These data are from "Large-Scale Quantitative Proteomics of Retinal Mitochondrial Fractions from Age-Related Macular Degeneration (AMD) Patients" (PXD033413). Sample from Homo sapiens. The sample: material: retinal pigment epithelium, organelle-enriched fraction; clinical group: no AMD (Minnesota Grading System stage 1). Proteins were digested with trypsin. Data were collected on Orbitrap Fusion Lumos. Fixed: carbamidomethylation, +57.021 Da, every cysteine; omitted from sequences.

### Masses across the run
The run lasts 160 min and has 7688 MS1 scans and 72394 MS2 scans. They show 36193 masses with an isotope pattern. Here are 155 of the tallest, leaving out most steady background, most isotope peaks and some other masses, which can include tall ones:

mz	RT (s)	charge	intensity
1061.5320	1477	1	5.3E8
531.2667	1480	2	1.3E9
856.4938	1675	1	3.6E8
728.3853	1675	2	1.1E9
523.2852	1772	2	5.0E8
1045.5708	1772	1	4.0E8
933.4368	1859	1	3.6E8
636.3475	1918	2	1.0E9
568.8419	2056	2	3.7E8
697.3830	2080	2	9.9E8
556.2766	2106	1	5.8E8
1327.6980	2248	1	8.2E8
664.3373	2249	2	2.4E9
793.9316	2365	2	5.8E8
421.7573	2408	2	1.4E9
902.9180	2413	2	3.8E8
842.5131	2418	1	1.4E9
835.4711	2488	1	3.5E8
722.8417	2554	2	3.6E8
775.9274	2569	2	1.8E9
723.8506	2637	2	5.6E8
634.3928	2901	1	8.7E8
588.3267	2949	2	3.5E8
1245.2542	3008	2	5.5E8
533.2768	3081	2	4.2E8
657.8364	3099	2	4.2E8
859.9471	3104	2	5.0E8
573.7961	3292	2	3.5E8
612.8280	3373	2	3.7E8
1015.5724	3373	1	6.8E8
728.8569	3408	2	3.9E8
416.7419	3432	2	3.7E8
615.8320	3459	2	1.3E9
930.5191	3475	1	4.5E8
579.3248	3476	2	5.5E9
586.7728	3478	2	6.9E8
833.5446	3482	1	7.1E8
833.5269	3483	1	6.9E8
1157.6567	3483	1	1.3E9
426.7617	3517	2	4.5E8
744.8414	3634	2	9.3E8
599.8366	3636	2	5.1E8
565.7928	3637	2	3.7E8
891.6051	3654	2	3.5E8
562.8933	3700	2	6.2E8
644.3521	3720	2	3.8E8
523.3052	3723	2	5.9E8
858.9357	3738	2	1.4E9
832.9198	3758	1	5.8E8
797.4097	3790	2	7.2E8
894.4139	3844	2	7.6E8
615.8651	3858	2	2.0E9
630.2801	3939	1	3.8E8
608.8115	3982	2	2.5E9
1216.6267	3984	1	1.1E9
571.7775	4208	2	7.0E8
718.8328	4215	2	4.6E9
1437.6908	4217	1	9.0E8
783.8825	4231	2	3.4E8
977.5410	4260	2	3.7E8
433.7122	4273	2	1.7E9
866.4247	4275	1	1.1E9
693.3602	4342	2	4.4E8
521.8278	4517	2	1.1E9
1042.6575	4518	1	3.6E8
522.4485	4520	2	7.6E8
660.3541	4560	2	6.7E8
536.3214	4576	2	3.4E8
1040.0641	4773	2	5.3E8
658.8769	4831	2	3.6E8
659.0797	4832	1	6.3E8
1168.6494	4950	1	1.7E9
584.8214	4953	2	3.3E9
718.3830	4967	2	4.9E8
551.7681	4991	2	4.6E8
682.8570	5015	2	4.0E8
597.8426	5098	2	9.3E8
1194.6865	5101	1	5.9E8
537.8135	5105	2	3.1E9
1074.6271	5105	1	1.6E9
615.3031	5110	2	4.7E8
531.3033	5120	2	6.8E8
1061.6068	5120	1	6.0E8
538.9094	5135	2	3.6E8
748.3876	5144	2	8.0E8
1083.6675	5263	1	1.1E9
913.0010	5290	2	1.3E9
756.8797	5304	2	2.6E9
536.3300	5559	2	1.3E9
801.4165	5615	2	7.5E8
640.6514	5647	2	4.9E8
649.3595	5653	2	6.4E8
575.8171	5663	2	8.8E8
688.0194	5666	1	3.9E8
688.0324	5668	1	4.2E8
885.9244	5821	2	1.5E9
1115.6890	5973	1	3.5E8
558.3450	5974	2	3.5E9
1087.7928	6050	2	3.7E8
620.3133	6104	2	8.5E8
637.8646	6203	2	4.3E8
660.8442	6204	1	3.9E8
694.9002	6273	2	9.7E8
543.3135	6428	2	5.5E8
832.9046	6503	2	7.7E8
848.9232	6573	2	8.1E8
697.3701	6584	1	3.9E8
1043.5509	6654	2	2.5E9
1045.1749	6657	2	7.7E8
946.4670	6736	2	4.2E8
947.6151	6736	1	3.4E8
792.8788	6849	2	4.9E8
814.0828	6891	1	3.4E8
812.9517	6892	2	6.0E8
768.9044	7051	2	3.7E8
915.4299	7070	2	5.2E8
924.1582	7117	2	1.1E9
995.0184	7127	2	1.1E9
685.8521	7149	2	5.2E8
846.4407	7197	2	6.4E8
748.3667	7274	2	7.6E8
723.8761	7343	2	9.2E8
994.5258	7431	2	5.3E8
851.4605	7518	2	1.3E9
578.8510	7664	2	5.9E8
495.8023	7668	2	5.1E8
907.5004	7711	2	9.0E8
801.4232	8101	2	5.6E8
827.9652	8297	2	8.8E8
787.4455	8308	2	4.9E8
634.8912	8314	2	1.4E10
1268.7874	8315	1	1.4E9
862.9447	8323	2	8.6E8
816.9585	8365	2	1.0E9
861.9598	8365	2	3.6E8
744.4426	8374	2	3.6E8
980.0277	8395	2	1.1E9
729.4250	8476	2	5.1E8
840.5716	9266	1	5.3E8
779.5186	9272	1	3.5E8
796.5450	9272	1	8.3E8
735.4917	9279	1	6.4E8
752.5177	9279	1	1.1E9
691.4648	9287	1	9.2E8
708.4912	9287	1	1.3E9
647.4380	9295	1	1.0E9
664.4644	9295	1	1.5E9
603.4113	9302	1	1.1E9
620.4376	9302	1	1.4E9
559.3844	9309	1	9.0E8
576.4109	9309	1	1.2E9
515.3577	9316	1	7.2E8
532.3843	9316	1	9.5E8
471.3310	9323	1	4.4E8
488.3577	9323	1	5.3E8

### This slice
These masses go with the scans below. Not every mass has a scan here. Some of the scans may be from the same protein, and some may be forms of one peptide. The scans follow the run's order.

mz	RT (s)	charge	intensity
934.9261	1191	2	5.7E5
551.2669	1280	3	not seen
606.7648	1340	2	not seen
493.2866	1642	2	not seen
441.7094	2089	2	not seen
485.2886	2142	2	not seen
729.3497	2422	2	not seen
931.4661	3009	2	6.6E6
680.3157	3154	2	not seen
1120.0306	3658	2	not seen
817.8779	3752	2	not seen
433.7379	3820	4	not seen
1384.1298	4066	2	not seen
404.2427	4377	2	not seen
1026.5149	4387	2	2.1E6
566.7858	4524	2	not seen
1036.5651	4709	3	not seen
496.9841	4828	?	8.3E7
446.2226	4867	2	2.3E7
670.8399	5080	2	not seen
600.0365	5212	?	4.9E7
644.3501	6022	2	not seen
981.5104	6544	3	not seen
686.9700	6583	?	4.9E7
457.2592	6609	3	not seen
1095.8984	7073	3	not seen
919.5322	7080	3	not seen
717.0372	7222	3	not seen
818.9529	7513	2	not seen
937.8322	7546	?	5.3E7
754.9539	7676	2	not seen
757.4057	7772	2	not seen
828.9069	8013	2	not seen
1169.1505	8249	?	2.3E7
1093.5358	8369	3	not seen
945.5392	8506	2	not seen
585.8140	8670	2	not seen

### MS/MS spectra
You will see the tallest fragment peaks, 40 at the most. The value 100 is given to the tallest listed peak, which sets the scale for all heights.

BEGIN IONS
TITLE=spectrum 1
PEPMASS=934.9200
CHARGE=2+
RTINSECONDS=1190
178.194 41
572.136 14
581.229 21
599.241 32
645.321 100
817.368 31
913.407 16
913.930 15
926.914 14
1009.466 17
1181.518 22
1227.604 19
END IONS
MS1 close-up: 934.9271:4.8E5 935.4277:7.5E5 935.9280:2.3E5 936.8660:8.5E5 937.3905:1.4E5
What it could be:
1) TGSHSEPQ(deam)ARGDPGDQTK: low
Annotation: 645.32 is y6, 817.37 is y8, 599.24 is b6, 581.23 is b6-H2O

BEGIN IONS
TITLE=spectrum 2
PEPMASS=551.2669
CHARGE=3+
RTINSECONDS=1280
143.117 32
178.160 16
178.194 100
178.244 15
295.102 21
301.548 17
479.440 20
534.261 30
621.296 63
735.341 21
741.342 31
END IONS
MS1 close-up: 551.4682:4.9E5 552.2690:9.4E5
What it could be:
1) AVGAGHGAGGPGAASSSGGAR: low
Annotation: 534.26 is y6, 621.30 is y7, 741.34 is y19²⁺, 735.34 is b10, 143.12 is a2

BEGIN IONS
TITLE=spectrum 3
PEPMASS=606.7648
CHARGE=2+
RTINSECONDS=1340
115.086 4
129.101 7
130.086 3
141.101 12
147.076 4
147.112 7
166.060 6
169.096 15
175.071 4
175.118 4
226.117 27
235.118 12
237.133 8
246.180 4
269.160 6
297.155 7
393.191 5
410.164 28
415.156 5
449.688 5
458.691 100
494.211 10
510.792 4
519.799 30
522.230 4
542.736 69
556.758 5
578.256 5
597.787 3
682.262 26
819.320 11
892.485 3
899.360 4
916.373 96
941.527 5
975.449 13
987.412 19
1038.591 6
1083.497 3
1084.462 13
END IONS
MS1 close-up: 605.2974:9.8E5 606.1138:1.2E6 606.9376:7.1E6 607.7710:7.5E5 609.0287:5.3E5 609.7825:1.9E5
What it could be:
1) GAPAPHCEMSR: high
Annotation: 175.12 is y1, 393.19 is y3, 522.23 is y4, 682.26 is y5, 819.32 is y6, 410.16 is y6²⁺, 916.37 is y7, 458.69 is y7²⁺, 987.41 is y8, 494.21 is y8²⁺, 1084.46 is y9, 542.74 is y9²⁺, 578.26 is y10²⁺, 226.12 is b3, 297.16 is b4, 449.69 is y7-H2O²⁺, 269.16 is a4, 141.10 is internal AP-CO, 169.10 is internal AP, 235.12 is internal PH

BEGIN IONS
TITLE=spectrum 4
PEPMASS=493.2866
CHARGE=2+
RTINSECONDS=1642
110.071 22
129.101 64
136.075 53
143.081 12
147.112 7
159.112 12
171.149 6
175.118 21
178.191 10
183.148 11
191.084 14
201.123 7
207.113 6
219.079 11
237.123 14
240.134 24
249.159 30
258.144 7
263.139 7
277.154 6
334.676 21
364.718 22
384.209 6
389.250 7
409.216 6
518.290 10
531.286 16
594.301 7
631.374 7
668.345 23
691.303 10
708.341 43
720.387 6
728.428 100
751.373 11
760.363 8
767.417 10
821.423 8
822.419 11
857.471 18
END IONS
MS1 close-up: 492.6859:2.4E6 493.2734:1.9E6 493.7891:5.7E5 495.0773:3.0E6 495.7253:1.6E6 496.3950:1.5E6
What it could be:
1) KEPIETLR: high
Annotation: 175.12 is y1, 389.25 is y3, 518.29 is y4, 631.37 is y5, 728.43 is y6, 364.72 is y6²⁺, 857.47 is y7, 258.14 is b2, 240.13 is b2-H2O

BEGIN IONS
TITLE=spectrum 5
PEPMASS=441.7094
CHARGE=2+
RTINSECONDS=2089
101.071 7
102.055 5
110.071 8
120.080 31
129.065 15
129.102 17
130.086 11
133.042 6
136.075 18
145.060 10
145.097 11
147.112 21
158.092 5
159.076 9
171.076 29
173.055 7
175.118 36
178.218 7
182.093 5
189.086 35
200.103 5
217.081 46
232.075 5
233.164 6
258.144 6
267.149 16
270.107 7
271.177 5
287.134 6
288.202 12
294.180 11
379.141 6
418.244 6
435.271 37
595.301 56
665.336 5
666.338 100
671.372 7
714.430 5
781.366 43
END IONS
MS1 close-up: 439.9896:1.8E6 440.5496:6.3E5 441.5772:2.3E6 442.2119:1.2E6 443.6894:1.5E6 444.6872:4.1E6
What it could be:
1) TDACFIR: high
Annotation: 175.12 is y1, 288.20 is y2, 435.27 is y3, 595.30 is y4, 666.34 is y5, 781.37 is y6, 217.08 is b2, 158.09 is y1-NH3, 271.18 is y2-NH3, 418.24 is y3-NH3, 270.11 is b3-H2O, 189.09 is a2, 232.08 is internal AC, 379.14 is internal ACF, 120.08 is imm F, 133.04 is imm C(cam)

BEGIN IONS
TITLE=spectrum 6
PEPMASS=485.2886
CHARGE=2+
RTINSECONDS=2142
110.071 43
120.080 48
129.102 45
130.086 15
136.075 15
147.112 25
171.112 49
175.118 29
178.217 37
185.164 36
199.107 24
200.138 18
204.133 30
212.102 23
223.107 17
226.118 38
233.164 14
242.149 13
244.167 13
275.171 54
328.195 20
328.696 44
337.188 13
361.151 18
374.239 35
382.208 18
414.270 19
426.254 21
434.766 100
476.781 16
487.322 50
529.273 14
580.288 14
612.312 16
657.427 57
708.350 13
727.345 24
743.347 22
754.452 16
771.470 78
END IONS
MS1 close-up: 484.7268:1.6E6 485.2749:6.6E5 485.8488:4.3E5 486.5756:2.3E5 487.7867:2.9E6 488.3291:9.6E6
What it could be:
1) TPNGIIVAGK: high
Annotation: 147.11 is y1, 204.13 is y2, 275.17 is y3, 374.24 is y4, 487.32 is y5, 244.17 is y5²⁺, 657.43 is y7, 771.47 is y8, 434.77 is y9²⁺, 199.11 is b2, 129.10 is y1-H2O, 130.09 is y1-NH3, 426.25 is y9-NH3²⁺, 171.11 is a2, 476.78 is parent-NH3²⁺, 212.10 is internal PN, 382.21 is internal PNGI

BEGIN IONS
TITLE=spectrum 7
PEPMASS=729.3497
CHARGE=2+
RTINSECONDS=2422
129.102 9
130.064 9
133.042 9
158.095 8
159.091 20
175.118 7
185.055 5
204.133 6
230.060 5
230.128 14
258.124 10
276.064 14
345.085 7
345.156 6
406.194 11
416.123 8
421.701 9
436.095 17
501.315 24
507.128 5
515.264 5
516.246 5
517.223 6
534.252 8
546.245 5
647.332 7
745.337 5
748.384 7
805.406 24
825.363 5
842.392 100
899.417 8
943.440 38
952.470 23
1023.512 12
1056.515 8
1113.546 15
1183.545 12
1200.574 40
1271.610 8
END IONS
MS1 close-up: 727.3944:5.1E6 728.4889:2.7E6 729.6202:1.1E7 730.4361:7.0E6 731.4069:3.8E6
What it could be:
1) WASGLTPAQNCPR: high
Annotation: 175.12 is y1, 546.25 is y4, 745.34 is y6, 842.39 is y7, 421.70 is y7²⁺, 943.44 is y8, 1056.52 is y9, 1113.55 is y10, 1200.57 is y11, 1271.61 is y12, 258.12 is b2, 345.16 is b3, 515.26 is b5, 158.10 is y1-NH3, 825.36 is y7-NH3, 1183.55 is y11-NH3, 230.13 is a2, 133.04 is imm C(cam), 159.09 is imm W
Likely also present: CDCAFGTLQSDGK [z=2] - 204.13 is y2, 276.06 is b2, 406.19 is y4, 436.10 is b3, 507.13 is b4, 534.25 is y5, 647.33 is y6, 748.38 is y7, 805.41 is y8, 952.47 is y9, 1023.51 is y10

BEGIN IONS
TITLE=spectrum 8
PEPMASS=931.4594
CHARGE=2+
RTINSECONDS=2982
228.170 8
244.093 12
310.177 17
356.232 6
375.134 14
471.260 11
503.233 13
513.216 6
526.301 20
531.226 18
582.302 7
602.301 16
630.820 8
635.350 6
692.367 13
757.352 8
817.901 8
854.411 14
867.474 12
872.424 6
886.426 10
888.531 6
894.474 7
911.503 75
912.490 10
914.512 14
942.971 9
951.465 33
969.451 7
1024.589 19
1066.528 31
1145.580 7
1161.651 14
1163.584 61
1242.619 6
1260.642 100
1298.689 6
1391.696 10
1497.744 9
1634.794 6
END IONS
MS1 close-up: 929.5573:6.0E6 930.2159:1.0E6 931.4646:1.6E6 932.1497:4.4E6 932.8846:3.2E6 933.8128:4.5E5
What it could be:
1) VKQDMPPPGGYGPIDYK: high
Annotation: 310.18 is y2, 635.35 is y5, 692.37 is y6, 1066.53 is y10, 1163.58 is y11, 582.30 is y11²⁺, 1260.64 is y12, 630.82 is y12²⁺, 228.17 is b2, 356.23 is b3, 471.26 is b4, 602.30 is b5, 951.47 is y9-H2O, 1145.58 is y11-H2O, 1242.62 is y12-H2O, 244.09 is internal QD, 375.13 is internal QDM, 503.23 is internal KQDM

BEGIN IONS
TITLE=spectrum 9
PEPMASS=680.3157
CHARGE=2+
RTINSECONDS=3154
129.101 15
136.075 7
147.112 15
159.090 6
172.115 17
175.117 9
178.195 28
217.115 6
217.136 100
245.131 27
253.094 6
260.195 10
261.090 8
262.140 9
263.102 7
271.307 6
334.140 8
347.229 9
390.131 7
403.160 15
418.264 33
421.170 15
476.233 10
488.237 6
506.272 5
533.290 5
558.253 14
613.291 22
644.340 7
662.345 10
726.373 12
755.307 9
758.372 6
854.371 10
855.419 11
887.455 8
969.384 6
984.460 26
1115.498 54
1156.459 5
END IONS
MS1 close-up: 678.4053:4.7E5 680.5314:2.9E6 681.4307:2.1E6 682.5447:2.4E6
What it could be:
1) MIMEELHDVDK: high
Annotation: 147.11 is y1, 262.14 is y2, 476.23 is y4, 613.29 is y5, 726.37 is y6, 855.42 is y7, 984.46 is y8, 1115.50 is y9, 558.25 is y9²⁺, 245.13 is b2, 129.10 is y1-H2O, 217.14 is a2, 253.09 is internal HD, 261.09 is internal ME, 390.13 is internal MEE

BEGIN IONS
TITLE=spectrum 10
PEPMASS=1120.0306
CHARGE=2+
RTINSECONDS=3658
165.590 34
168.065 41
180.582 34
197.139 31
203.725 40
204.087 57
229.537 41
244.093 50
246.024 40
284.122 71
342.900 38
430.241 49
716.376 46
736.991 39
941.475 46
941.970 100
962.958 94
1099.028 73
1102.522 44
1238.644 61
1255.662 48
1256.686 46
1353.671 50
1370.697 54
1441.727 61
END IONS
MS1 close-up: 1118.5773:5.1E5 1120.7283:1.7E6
What it could be:
1) AGDAPGEAEADGAGLQLR(cit)EASPR: low
Annotation: 430.24 is y4, 716.38 is y6, 1255.66 is y12, 1370.70 is y13, 1441.73 is y14, 962.96 is y19²⁺, 244.09 is b3, 1238.64 is y12-NH3, 1353.67 is y13-NH3, 284.12 is internal DAP

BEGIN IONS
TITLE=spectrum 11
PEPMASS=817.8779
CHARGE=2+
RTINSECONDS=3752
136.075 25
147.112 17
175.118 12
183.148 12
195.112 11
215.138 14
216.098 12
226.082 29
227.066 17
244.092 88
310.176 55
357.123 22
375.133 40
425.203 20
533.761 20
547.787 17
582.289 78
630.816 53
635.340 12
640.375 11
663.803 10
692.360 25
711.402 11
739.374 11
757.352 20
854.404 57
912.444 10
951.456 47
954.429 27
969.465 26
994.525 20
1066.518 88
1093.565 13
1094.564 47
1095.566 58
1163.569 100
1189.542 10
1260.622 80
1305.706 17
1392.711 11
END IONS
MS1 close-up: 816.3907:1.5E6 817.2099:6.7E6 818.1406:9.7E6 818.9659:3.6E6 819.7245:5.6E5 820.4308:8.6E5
Relative to scan 8, the neutral mass is about 227.16 Da lighter. Recurring here: scan 8's y2, y5, y6, y10, y11, y11²⁺, y12 and y12²⁺. Shifted by that mass: scan 8's b4 to 244.09 (b2 here), b5 to 375.13 (b3 here).
What it could be:
1) QDMPPPGGYGPIDYK: high
Annotation: 147.11 is y1, 310.18 is y2, 425.20 is y3, 635.34 is y5, 692.36 is y6, 912.44 is y8, 969.47 is y9, 1066.52 is y10, 533.76 is y10²⁺, 1163.57 is y11, 582.29 is y11²⁺, 1260.62 is y12, 630.82 is y12²⁺, 244.09 is b2, 375.13 is b3, 951.46 is y9-H2O, 226.08 is b2-H2O, 227.07 is b2-NH3, 357.12 is b3-H2O, 216.10 is a2, 195.11 is internal PP, 136.08 is imm Y

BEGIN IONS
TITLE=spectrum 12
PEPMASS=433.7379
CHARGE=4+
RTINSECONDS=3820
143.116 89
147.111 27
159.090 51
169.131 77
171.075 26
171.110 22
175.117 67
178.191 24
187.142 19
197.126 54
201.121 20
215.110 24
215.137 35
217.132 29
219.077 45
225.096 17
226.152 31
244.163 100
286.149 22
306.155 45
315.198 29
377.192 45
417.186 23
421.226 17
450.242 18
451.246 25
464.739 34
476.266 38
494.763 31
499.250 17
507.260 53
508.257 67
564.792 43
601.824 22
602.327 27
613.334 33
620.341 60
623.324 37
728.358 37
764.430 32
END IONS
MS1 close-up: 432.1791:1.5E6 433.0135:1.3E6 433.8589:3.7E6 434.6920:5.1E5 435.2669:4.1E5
What it could be:
1) FPVWTISHAGHALAPK: fairly high
Annotation: 147.11 is y1, 244.16 is y2, 315.20 is y3, 764.43 is y8, 451.25 is y9²⁺, 494.76 is y10²⁺, 601.82 is y12²⁺, 226.15 is y2-H2O, 217.13 is a2, 159.09 is imm W, 602.33 is y12²⁺ M+1

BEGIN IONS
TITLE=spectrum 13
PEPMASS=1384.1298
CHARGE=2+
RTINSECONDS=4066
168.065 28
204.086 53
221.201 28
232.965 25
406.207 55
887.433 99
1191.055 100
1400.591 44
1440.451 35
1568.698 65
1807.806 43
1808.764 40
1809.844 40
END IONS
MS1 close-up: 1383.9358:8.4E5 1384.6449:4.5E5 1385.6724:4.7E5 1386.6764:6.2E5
What it could be:
1) EQEPPPNPAPAAPAPGEDDPSSWASPR: low
Annotation: 887.43 is y8, 1400.59 is y13, 1568.70 is y15, 1807.81 is y18, 1191.06 is y24²⁺, 406.21 is internal PPPN

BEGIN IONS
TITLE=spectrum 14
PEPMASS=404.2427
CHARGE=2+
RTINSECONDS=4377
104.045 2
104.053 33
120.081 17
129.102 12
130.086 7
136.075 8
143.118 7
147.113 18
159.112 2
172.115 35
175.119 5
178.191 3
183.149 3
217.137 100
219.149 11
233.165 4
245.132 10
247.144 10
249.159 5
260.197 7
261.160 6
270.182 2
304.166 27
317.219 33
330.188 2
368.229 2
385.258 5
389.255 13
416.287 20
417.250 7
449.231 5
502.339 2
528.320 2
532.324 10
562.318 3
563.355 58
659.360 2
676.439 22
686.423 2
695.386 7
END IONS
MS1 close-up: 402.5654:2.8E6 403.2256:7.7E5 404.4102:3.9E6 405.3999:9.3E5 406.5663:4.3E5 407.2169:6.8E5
What it could be:
1) MIFVGIK: high
Annotation: 147.11 is y1, 260.20 is y2, 317.22 is y3, 416.29 is y4, 563.36 is y5, 676.44 is y6, 245.13 is b2, 129.10 is y1-H2O, 130.09 is y1-NH3, 217.14 is a2, 219.15 is internal FV-CO, 233.17 is internal IF-CO, 247.14 is internal FV, 261.16 is internal IF, 270.18 is internal VGI, 304.17 is internal FVG, 417.25 is internal IFVG, 104.05 is imm M, 120.08 is imm F

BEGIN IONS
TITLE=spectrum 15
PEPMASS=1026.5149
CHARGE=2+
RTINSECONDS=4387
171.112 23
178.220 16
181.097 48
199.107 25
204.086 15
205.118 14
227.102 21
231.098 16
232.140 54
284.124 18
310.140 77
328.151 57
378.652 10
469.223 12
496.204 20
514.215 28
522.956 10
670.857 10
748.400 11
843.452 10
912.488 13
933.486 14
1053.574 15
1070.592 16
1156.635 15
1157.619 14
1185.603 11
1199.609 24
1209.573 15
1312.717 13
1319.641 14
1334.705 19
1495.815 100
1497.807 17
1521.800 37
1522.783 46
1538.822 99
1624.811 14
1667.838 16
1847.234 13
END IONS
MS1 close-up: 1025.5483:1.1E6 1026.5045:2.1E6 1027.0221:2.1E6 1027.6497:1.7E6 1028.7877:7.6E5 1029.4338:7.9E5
What it could be:
1) GEPTEPEIEARPR(cit)LAAESV: very low
Annotation: 205.12 is y2, 843.45 is y8, 1070.59 is y10, 1312.72 is y12, 1538.82 is y14, 1667.84 is y15, 933.49 is y17²⁺, 284.12 is b3, 514.22 is b5, 1209.57 is b11, 1053.57 is y10-NH3, 1521.80 is y14-NH3, 496.20 is b5-H2O, 310.14 is internal EPT-H2O, 328.15 is internal EPT

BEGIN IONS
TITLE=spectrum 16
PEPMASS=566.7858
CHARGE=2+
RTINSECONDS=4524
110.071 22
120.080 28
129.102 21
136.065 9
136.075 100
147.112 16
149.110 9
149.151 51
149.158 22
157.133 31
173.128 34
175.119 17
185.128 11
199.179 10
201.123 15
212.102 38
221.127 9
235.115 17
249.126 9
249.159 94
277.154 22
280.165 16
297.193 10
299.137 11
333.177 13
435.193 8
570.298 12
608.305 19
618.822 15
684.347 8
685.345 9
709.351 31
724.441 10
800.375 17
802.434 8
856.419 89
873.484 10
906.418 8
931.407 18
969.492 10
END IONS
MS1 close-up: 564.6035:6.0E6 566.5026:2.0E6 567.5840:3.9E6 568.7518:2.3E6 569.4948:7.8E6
What it could be:
1) YLFTFQGEK: high
Annotation: 147.11 is y1, 333.18 is y3, 608.31 is y5, 709.35 is y6, 856.42 is y7, 969.49 is y8, 277.15 is b2, 129.10 is y1-H2O, 249.16 is a2, 120.08 is imm F, 136.08 is imm Y

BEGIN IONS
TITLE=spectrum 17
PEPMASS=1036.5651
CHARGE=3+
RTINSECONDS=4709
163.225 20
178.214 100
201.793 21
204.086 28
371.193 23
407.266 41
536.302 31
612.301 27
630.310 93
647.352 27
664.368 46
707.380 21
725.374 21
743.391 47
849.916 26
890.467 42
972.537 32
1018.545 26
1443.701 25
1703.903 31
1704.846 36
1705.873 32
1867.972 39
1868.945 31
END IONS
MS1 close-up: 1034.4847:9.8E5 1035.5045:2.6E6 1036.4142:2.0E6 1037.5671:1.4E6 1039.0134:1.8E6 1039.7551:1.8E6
What it could be: unidentified

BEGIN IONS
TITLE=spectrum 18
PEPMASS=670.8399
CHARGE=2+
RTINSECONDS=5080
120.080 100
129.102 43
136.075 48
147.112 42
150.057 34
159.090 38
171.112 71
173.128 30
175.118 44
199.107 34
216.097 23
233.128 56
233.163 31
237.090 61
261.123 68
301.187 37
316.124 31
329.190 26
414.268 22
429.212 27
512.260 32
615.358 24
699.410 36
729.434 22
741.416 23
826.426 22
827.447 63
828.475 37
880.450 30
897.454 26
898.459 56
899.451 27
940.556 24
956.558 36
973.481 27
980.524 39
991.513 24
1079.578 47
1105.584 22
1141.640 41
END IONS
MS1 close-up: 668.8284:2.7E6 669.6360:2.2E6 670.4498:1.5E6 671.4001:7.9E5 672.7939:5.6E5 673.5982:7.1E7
What it could be:
1) KQIEELYSISM: fairly high
Annotation: 150.06 is y1, 237.09 is y2, 741.42 is b6, 991.51 is b8, 973.48 is b8-H2O, 136.08 is imm Y

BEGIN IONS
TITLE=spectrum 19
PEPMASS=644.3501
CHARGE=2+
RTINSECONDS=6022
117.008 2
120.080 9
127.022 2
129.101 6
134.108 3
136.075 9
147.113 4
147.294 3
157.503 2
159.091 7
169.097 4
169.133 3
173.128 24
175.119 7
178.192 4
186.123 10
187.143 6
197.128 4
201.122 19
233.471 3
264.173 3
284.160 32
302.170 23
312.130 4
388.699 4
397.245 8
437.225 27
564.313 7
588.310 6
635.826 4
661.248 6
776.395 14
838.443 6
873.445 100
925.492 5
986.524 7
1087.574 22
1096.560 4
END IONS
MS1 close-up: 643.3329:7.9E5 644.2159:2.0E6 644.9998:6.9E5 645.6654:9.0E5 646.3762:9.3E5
What it could be:
1) SITLPPDEIFR: high
Annotation: 175.12 is y1, 564.31 is y4, 776.40 is y6, 388.70 is y6²⁺, 873.45 is y7, 437.23 is y7²⁺, 986.52 is y8, 1087.57 is y9, 201.12 is b2, 302.17 is b3, 284.16 is b3-H2O, 397.25 is b4-H2O, 173.13 is a2, 120.08 is imm F

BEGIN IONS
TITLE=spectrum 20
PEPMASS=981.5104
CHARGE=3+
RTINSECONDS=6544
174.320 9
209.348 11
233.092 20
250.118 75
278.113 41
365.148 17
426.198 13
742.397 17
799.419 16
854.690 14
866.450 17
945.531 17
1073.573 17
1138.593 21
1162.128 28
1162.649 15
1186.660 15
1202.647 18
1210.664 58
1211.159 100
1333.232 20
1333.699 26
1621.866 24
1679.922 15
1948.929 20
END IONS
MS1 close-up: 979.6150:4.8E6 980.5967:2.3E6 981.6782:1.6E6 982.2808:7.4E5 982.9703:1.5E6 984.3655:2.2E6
What it could be:
1) NYSGTPPPALHEGPPLQLQAGDTVELLK: fairly high
Annotation: 945.53 is y9, 1073.57 is y10, 1186.66 is y11, 1162.13 is y22²⁺, 1210.66 is y23²⁺, 1333.23 is y26²⁺, 278.11 is b2, 365.15 is b3, 250.12 is a2, 1211.16 is y23²⁺ M+1

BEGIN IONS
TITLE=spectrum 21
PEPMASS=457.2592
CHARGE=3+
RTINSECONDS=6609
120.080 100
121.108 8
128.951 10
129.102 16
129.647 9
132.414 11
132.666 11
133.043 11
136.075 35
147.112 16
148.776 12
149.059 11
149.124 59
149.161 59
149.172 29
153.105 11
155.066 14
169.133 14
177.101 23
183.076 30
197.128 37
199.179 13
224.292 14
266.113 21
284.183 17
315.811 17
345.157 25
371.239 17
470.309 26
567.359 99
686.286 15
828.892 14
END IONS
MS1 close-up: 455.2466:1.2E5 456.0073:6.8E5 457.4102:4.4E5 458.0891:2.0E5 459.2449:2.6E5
What it could be:
1) ALCPTIFPVVPR: fairly high
Annotation: 371.24 is y3, 470.31 is y4, 567.36 is y5, 284.18 is y5²⁺, 345.16 is b3, 120.08 is imm F, 133.04 is imm C(cam)

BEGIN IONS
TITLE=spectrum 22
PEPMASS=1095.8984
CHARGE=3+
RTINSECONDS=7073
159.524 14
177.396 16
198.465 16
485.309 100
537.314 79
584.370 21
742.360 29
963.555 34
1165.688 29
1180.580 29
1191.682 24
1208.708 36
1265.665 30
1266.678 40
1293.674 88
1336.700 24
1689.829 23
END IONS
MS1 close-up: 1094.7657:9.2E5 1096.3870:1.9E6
What it could be:
1) WQRPSSPPPFLPAASEEAEPAEGLRVPGLAK at M+1: low
Annotation: 485.31 is y5, 584.37 is y6, 742.36 is b6, 1180.58 is b10, 1293.67 is b11

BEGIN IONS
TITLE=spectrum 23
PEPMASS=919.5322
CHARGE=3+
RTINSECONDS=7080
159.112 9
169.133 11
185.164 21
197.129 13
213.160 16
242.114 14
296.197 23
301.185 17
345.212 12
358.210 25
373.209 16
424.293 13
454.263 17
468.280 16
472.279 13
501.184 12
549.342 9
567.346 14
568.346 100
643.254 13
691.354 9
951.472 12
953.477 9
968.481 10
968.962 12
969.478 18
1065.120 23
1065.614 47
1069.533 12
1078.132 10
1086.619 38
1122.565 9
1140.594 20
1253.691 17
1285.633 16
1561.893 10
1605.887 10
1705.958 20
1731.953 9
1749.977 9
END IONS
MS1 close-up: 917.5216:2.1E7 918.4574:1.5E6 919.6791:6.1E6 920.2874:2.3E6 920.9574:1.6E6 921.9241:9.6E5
What it could be:
1) LVTTGIPVVKPRQ(deam)LIATDDAVPLGPGK: fairly high
Annotation: 301.19 is y3, 358.21 is y4, 568.35 is y6, 1069.53 is y11, 1140.59 is y12, 1253.69 is y13, 1086.62 is y21²⁺, 213.16 is b2, 472.28 is b5, 951.47 is y10-NH3, 1122.57 is y12-H2O, 1731.95 is y17-NH3, 296.20 is b3-H2O, 454.26 is b5-H2O, 567.35 is b6-H2O, 185.16 is a2, 169.13 is internal PV-CO, 197.13 is internal PV, 373.21 is internal TTGI, 424.29 is internal PVVK

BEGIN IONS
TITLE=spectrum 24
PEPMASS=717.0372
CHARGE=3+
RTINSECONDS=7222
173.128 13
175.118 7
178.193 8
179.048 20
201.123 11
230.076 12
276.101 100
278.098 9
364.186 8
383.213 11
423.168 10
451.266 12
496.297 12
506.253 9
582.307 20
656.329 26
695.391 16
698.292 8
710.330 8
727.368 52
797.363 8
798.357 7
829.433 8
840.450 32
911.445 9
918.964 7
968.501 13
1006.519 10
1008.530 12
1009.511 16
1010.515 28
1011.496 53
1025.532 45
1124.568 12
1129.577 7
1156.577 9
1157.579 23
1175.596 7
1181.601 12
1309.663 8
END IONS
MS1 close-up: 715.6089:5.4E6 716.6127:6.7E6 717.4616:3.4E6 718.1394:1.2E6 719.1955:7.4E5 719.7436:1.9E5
What it could be:
1) SLLHMISNDIGQLACLHAR: high
Annotation: 175.12 is y1, 383.21 is y3, 496.30 is y4, 656.33 is y5, 727.37 is y6, 364.19 is y6²⁺, 840.45 is y7, 968.50 is y8, 1025.53 is y9, 201.12 is b2, 451.27 is b4, 582.31 is b5, 695.39 is b6, 1011.50 is b9, 506.25 is b9²⁺, 1124.57 is b10, 1181.60 is b11, 1309.66 is b12, 710.33 is y6-NH3, 173.13 is a2, 230.08 is internal ND

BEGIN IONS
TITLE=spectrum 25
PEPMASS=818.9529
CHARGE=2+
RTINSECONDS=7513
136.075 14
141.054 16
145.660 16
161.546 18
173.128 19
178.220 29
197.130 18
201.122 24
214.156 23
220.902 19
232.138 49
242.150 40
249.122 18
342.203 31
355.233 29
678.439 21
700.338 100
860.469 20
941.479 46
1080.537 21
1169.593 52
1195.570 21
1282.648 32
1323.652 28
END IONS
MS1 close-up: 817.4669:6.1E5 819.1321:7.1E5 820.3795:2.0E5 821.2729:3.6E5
What it could be:
1) QLLLDILQPQQN(deam)GR: fairly high
Annotation: 232.14 is y2, 700.34 is y6, 941.48 is y8, 1169.59 is y10, 242.15 is b2, 355.23 is b3, 214.16 is a2, 342.20 is internal LLD

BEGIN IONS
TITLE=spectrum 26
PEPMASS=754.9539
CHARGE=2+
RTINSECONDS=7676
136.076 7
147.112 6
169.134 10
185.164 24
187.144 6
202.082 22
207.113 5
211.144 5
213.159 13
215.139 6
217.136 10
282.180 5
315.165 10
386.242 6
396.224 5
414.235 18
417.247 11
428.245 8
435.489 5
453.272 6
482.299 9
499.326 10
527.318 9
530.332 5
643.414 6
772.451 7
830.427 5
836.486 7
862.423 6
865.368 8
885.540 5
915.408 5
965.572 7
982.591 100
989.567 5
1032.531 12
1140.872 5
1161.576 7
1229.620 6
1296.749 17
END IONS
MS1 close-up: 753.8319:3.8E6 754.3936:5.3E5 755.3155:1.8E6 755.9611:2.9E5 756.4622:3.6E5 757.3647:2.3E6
What it could be:
1) LVSNIPIELLGNVK: high
Annotation: 147.11 is y1, 417.25 is y4, 530.33 is y5, 643.41 is y6, 772.45 is y7, 885.54 is y8, 982.59 is y9, 1296.75 is y12, 213.16 is b2, 414.24 is b4, 527.32 is b5, 965.57 is y9-NH3, 282.18 is b3-H2O, 396.22 is b4-H2O, 185.16 is a2, 386.24 is a4, 499.33 is a5, 202.08 is internal SN, 211.14 is internal IP, 315.17 is internal SNI, 453.27 is internal IPIE

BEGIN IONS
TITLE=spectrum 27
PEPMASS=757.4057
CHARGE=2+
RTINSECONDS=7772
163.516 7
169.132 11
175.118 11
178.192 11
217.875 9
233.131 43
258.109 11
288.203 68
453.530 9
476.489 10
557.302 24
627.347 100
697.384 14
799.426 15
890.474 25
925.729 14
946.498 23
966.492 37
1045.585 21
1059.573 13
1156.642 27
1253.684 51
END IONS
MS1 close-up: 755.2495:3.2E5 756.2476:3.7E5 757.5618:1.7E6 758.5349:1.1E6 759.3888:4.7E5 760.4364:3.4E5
What it could be:
1) M(ox)LPPLFLEPGDLR: high
Annotation: 175.12 is y1, 288.20 is y2, 557.30 is y5, 799.43 is y7, 946.50 is y8, 1059.57 is y9, 1156.64 is y10, 1253.68 is y11, 627.35 is y11²⁺, 233.13 is a2, 697.38 is internal PPLFLE

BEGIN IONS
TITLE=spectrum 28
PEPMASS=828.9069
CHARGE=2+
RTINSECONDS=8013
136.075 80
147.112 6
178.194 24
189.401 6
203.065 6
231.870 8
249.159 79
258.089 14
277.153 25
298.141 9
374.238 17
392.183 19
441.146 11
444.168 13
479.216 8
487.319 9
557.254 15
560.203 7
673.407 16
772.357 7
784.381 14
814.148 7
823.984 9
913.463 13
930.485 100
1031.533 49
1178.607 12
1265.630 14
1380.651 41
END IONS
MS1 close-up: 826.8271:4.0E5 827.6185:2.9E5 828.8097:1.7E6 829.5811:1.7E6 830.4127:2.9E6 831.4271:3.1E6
What it could be:
1) YLDSFTPCWLNLK: high
Annotation: 147.11 is y1, 374.24 is y3, 487.32 is y4, 673.41 is y5, 930.49 is y7, 1031.53 is y8, 1178.61 is y9, 1265.63 is y10, 1380.65 is y11, 277.15 is b2, 392.18 is b3, 479.22 is b4, 913.46 is y7-NH3, 249.16 is a2, 203.07 is internal DS, 258.09 is internal PC, 444.17 is internal PCW, 557.25 is internal PCWL, 784.38 is internal PCWLNL, 136.08 is imm Y

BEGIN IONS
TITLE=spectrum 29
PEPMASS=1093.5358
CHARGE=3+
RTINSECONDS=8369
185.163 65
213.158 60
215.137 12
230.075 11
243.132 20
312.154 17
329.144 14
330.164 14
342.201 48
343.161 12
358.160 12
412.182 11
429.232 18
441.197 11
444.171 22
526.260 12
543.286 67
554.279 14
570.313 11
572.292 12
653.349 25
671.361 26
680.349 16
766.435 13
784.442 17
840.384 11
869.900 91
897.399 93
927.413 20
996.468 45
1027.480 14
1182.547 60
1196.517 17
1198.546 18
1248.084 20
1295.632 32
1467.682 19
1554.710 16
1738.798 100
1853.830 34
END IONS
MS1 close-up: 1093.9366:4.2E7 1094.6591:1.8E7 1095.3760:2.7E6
What it could be:
1) VLELDTLVDNLSIDPSSGDIWVGCHPNGQK: high
Annotation: 543.29 is y5, 680.35 is y6, 840.38 is y7, 897.40 is y8, 996.47 is y9, 1182.55 is y10, 1295.63 is y11, 1467.68 is y13, 1554.71 is y14, 1738.80 is y16, 869.90 is y16²⁺, 1853.83 is y17, 927.41 is y17²⁺, 1027.48 is y19²⁺, 1198.55 is y22²⁺, 1248.08 is y23²⁺, 213.16 is b2, 342.20 is b3, 570.31 is b5, 671.36 is b6, 784.44 is b7, 526.26 is y5-NH3, 412.18 is y7-NH3²⁺, 653.35 is b6-H2O, 766.44 is b7-H2O, 185.16 is a2, 215.14 is internal TL, 230.08 is internal DN, 243.13 is internal LE, 312.15 is internal LDT-H2O, 329.14 is internal VDN, 330.16 is internal LDT, 343.16 is internal DNL, 358.16 is internal ELD, 429.23 is internal DTLV, 444.17 is internal PSSGD

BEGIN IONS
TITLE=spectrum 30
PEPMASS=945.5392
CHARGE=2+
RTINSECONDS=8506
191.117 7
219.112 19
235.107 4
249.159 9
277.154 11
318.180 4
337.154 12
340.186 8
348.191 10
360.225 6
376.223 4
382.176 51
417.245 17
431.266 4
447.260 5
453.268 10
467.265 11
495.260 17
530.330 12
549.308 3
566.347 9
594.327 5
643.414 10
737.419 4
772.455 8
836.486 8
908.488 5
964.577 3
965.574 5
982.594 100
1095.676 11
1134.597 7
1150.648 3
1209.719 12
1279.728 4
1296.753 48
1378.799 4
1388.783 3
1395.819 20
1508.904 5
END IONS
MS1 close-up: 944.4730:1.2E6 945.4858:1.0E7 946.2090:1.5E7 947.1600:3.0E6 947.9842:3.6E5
Against scan 26, the neutral mass is about 381.17 Da heavier. Recurring here: that scan's y4, y5, y6, y7, y9 and y12. Shifted by that mass: scan 26's b2 to 594.33 (b5 here), b5 to 908.49 (b8 here).
What it could be:
1) FAYLVSNIPIELLGNVK: high
Annotation: 360.23 is y3, 417.25 is y4, 530.33 is y5, 643.41 is y6, 772.46 is y7, 982.59 is y9, 1095.68 is y10, 1209.72 is y11, 1296.75 is y12, 1395.82 is y13, 1508.90 is y14, 836.49 is y15²⁺, 219.11 is b2, 382.18 is b3, 495.26 is b4, 594.33 is b5, 908.49 is b8, 964.58 is y9-H2O, 965.57 is y9-NH3, 1279.73 is y12-NH3, 1378.80 is y13-NH3, 191.12 is a2, 467.27 is a4, 235.11 is internal AY, 249.16 is internal YL-CO, 277.15 is internal YL, 340.19 is internal PIE, 348.19 is internal AYL, 376.22 is internal YLV, 447.26 is internal AYLV, 453.27 is internal IPIE

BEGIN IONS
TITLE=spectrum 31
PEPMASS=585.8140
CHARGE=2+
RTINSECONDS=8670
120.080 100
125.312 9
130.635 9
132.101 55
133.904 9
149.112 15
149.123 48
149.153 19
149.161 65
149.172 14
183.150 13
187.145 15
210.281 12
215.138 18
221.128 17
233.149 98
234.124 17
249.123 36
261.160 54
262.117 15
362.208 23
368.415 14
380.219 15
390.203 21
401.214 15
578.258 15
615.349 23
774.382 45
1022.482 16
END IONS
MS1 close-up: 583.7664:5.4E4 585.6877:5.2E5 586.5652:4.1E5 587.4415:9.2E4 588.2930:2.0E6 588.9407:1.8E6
What it could be: unassigned

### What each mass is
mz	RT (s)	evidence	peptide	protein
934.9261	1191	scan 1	TGSHSEPQ(deam)ARGDPGDQTK (uncertain)	FAM120A, if the peptide is right
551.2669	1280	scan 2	AVGAGHGAGGPGAASSSGGAR (uncertain)	SLC35E1, if the peptide is right
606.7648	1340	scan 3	GAPAPHCEMSR	TAPBP
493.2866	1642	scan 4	KEPIETLR	TXNDC16
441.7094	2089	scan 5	TDACFIR	PSMC2
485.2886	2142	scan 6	TPNGIIVAGK	PHKB
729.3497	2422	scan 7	WASGLTPAQNCPR	TAPBP
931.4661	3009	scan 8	VKQDMPPPGGYGPIDYK	NDUFA13
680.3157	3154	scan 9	MIMEELHDVDK	VPS41
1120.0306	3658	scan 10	AGDAPGEAEADGAGLQLR(cit)EASPR (only a guess)	SLC16A8, if the peptide is right
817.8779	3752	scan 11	QDMPPPGGYGPIDYK	NDUFA13
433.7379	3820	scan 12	FPVWTISHAGHALAPK	LDAH
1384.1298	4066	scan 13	EQEPPPNPAPAAPAPGEDDPSSWASPR (uncertain)	MAN1C1, if the peptide is right
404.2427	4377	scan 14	MIFVGIK	CYCS
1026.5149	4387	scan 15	GEPTEPEIEARPR(cit)LAAESV (only a guess)	SLC16A8, if the peptide is right
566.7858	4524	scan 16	YLFTFQGEK	EXTL3
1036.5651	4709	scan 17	unassigned	-
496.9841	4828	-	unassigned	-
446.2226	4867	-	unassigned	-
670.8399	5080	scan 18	KQIEELYSISM	ACSL6
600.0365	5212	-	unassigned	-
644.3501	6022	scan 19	SITLPPDEIFR	PANK4
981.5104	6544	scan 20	NYSGTPPPALHEGPPLQLQAGDTVELLK	VAV3
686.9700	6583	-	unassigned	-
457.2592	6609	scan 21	ALCPTIFPVVPR	ACSL6
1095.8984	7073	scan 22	WQRPSSPPPFLPAASEEAEPAEGLRVPGLAK at M+1 (uncertain)	TPRN, if the peptide is right
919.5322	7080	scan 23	LVTTGIPVVKPRQ(deam)LIATDDAVPLGPGK	BLTP2
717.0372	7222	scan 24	SLLHMISNDIGQLACLHAR	PANK4
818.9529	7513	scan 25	QLLLDILQPQQN(deam)GR	PHKB
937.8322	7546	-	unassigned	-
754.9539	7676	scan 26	LVSNIPIELLGNVK	CYP7B1
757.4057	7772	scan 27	M(ox)LPPLFLEPGDLR	MT-CO2
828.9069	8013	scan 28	YLDSFTPCWLNLK	TXNDC16
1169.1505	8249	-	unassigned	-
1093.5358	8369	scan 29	VLELDTLVDNLSIDPSSGDIWVGCHPNGQK	PON2
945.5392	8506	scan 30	FAYLVSNIPIELLGNVK	CYP7B1
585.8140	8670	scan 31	unassigned	-

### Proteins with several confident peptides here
- Scans 3 and 7: 2 peptides of Tapasin (TAPBP, O15533). These scans cover residues 85-95 and 105-117 of its 448 residues.
- Scans 4 and 28: 2 peptides of Thioredoxin domain-containing protein 16 (TXNDC16, Q9P2K2). These scans cover residues 657-669 and 789-796 of its 825 residues.
- Scans 6 and 25: 2 peptides of Phosphorylase b kinase regulatory subunit beta (PHKB, Q93100). These scans cover residues 909-922 and 952-961 of its 1093 residues.
- Scans 8 and 11: 2 peptides of NADH dehydrogenase [ubiquinone] 1 alpha subcomplex subunit 13 (NDUFA13, Q9P0J0). These scans cover residues 6-22 of its 144 residues.
- Scans 18 and 21: 2 peptides of Long-chain-fatty-acid--CoA ligase 6 (ACSL6, Q9UKU0). These scans cover residues 357-368 and 687-697 of its 697 residues.
- Scans 19 and 24: 2 peptides of 4'-phosphopantetheine phosphatase (PANK4, Q9NVE7). These scans cover residues 19-29 and 294-312 of its 773 residues.
- Scans 26 and 30: 2 peptides of Cytochrome P450 7B1 (CYP7B1, O75881). These scans cover residues 223-239 of its 506 residues.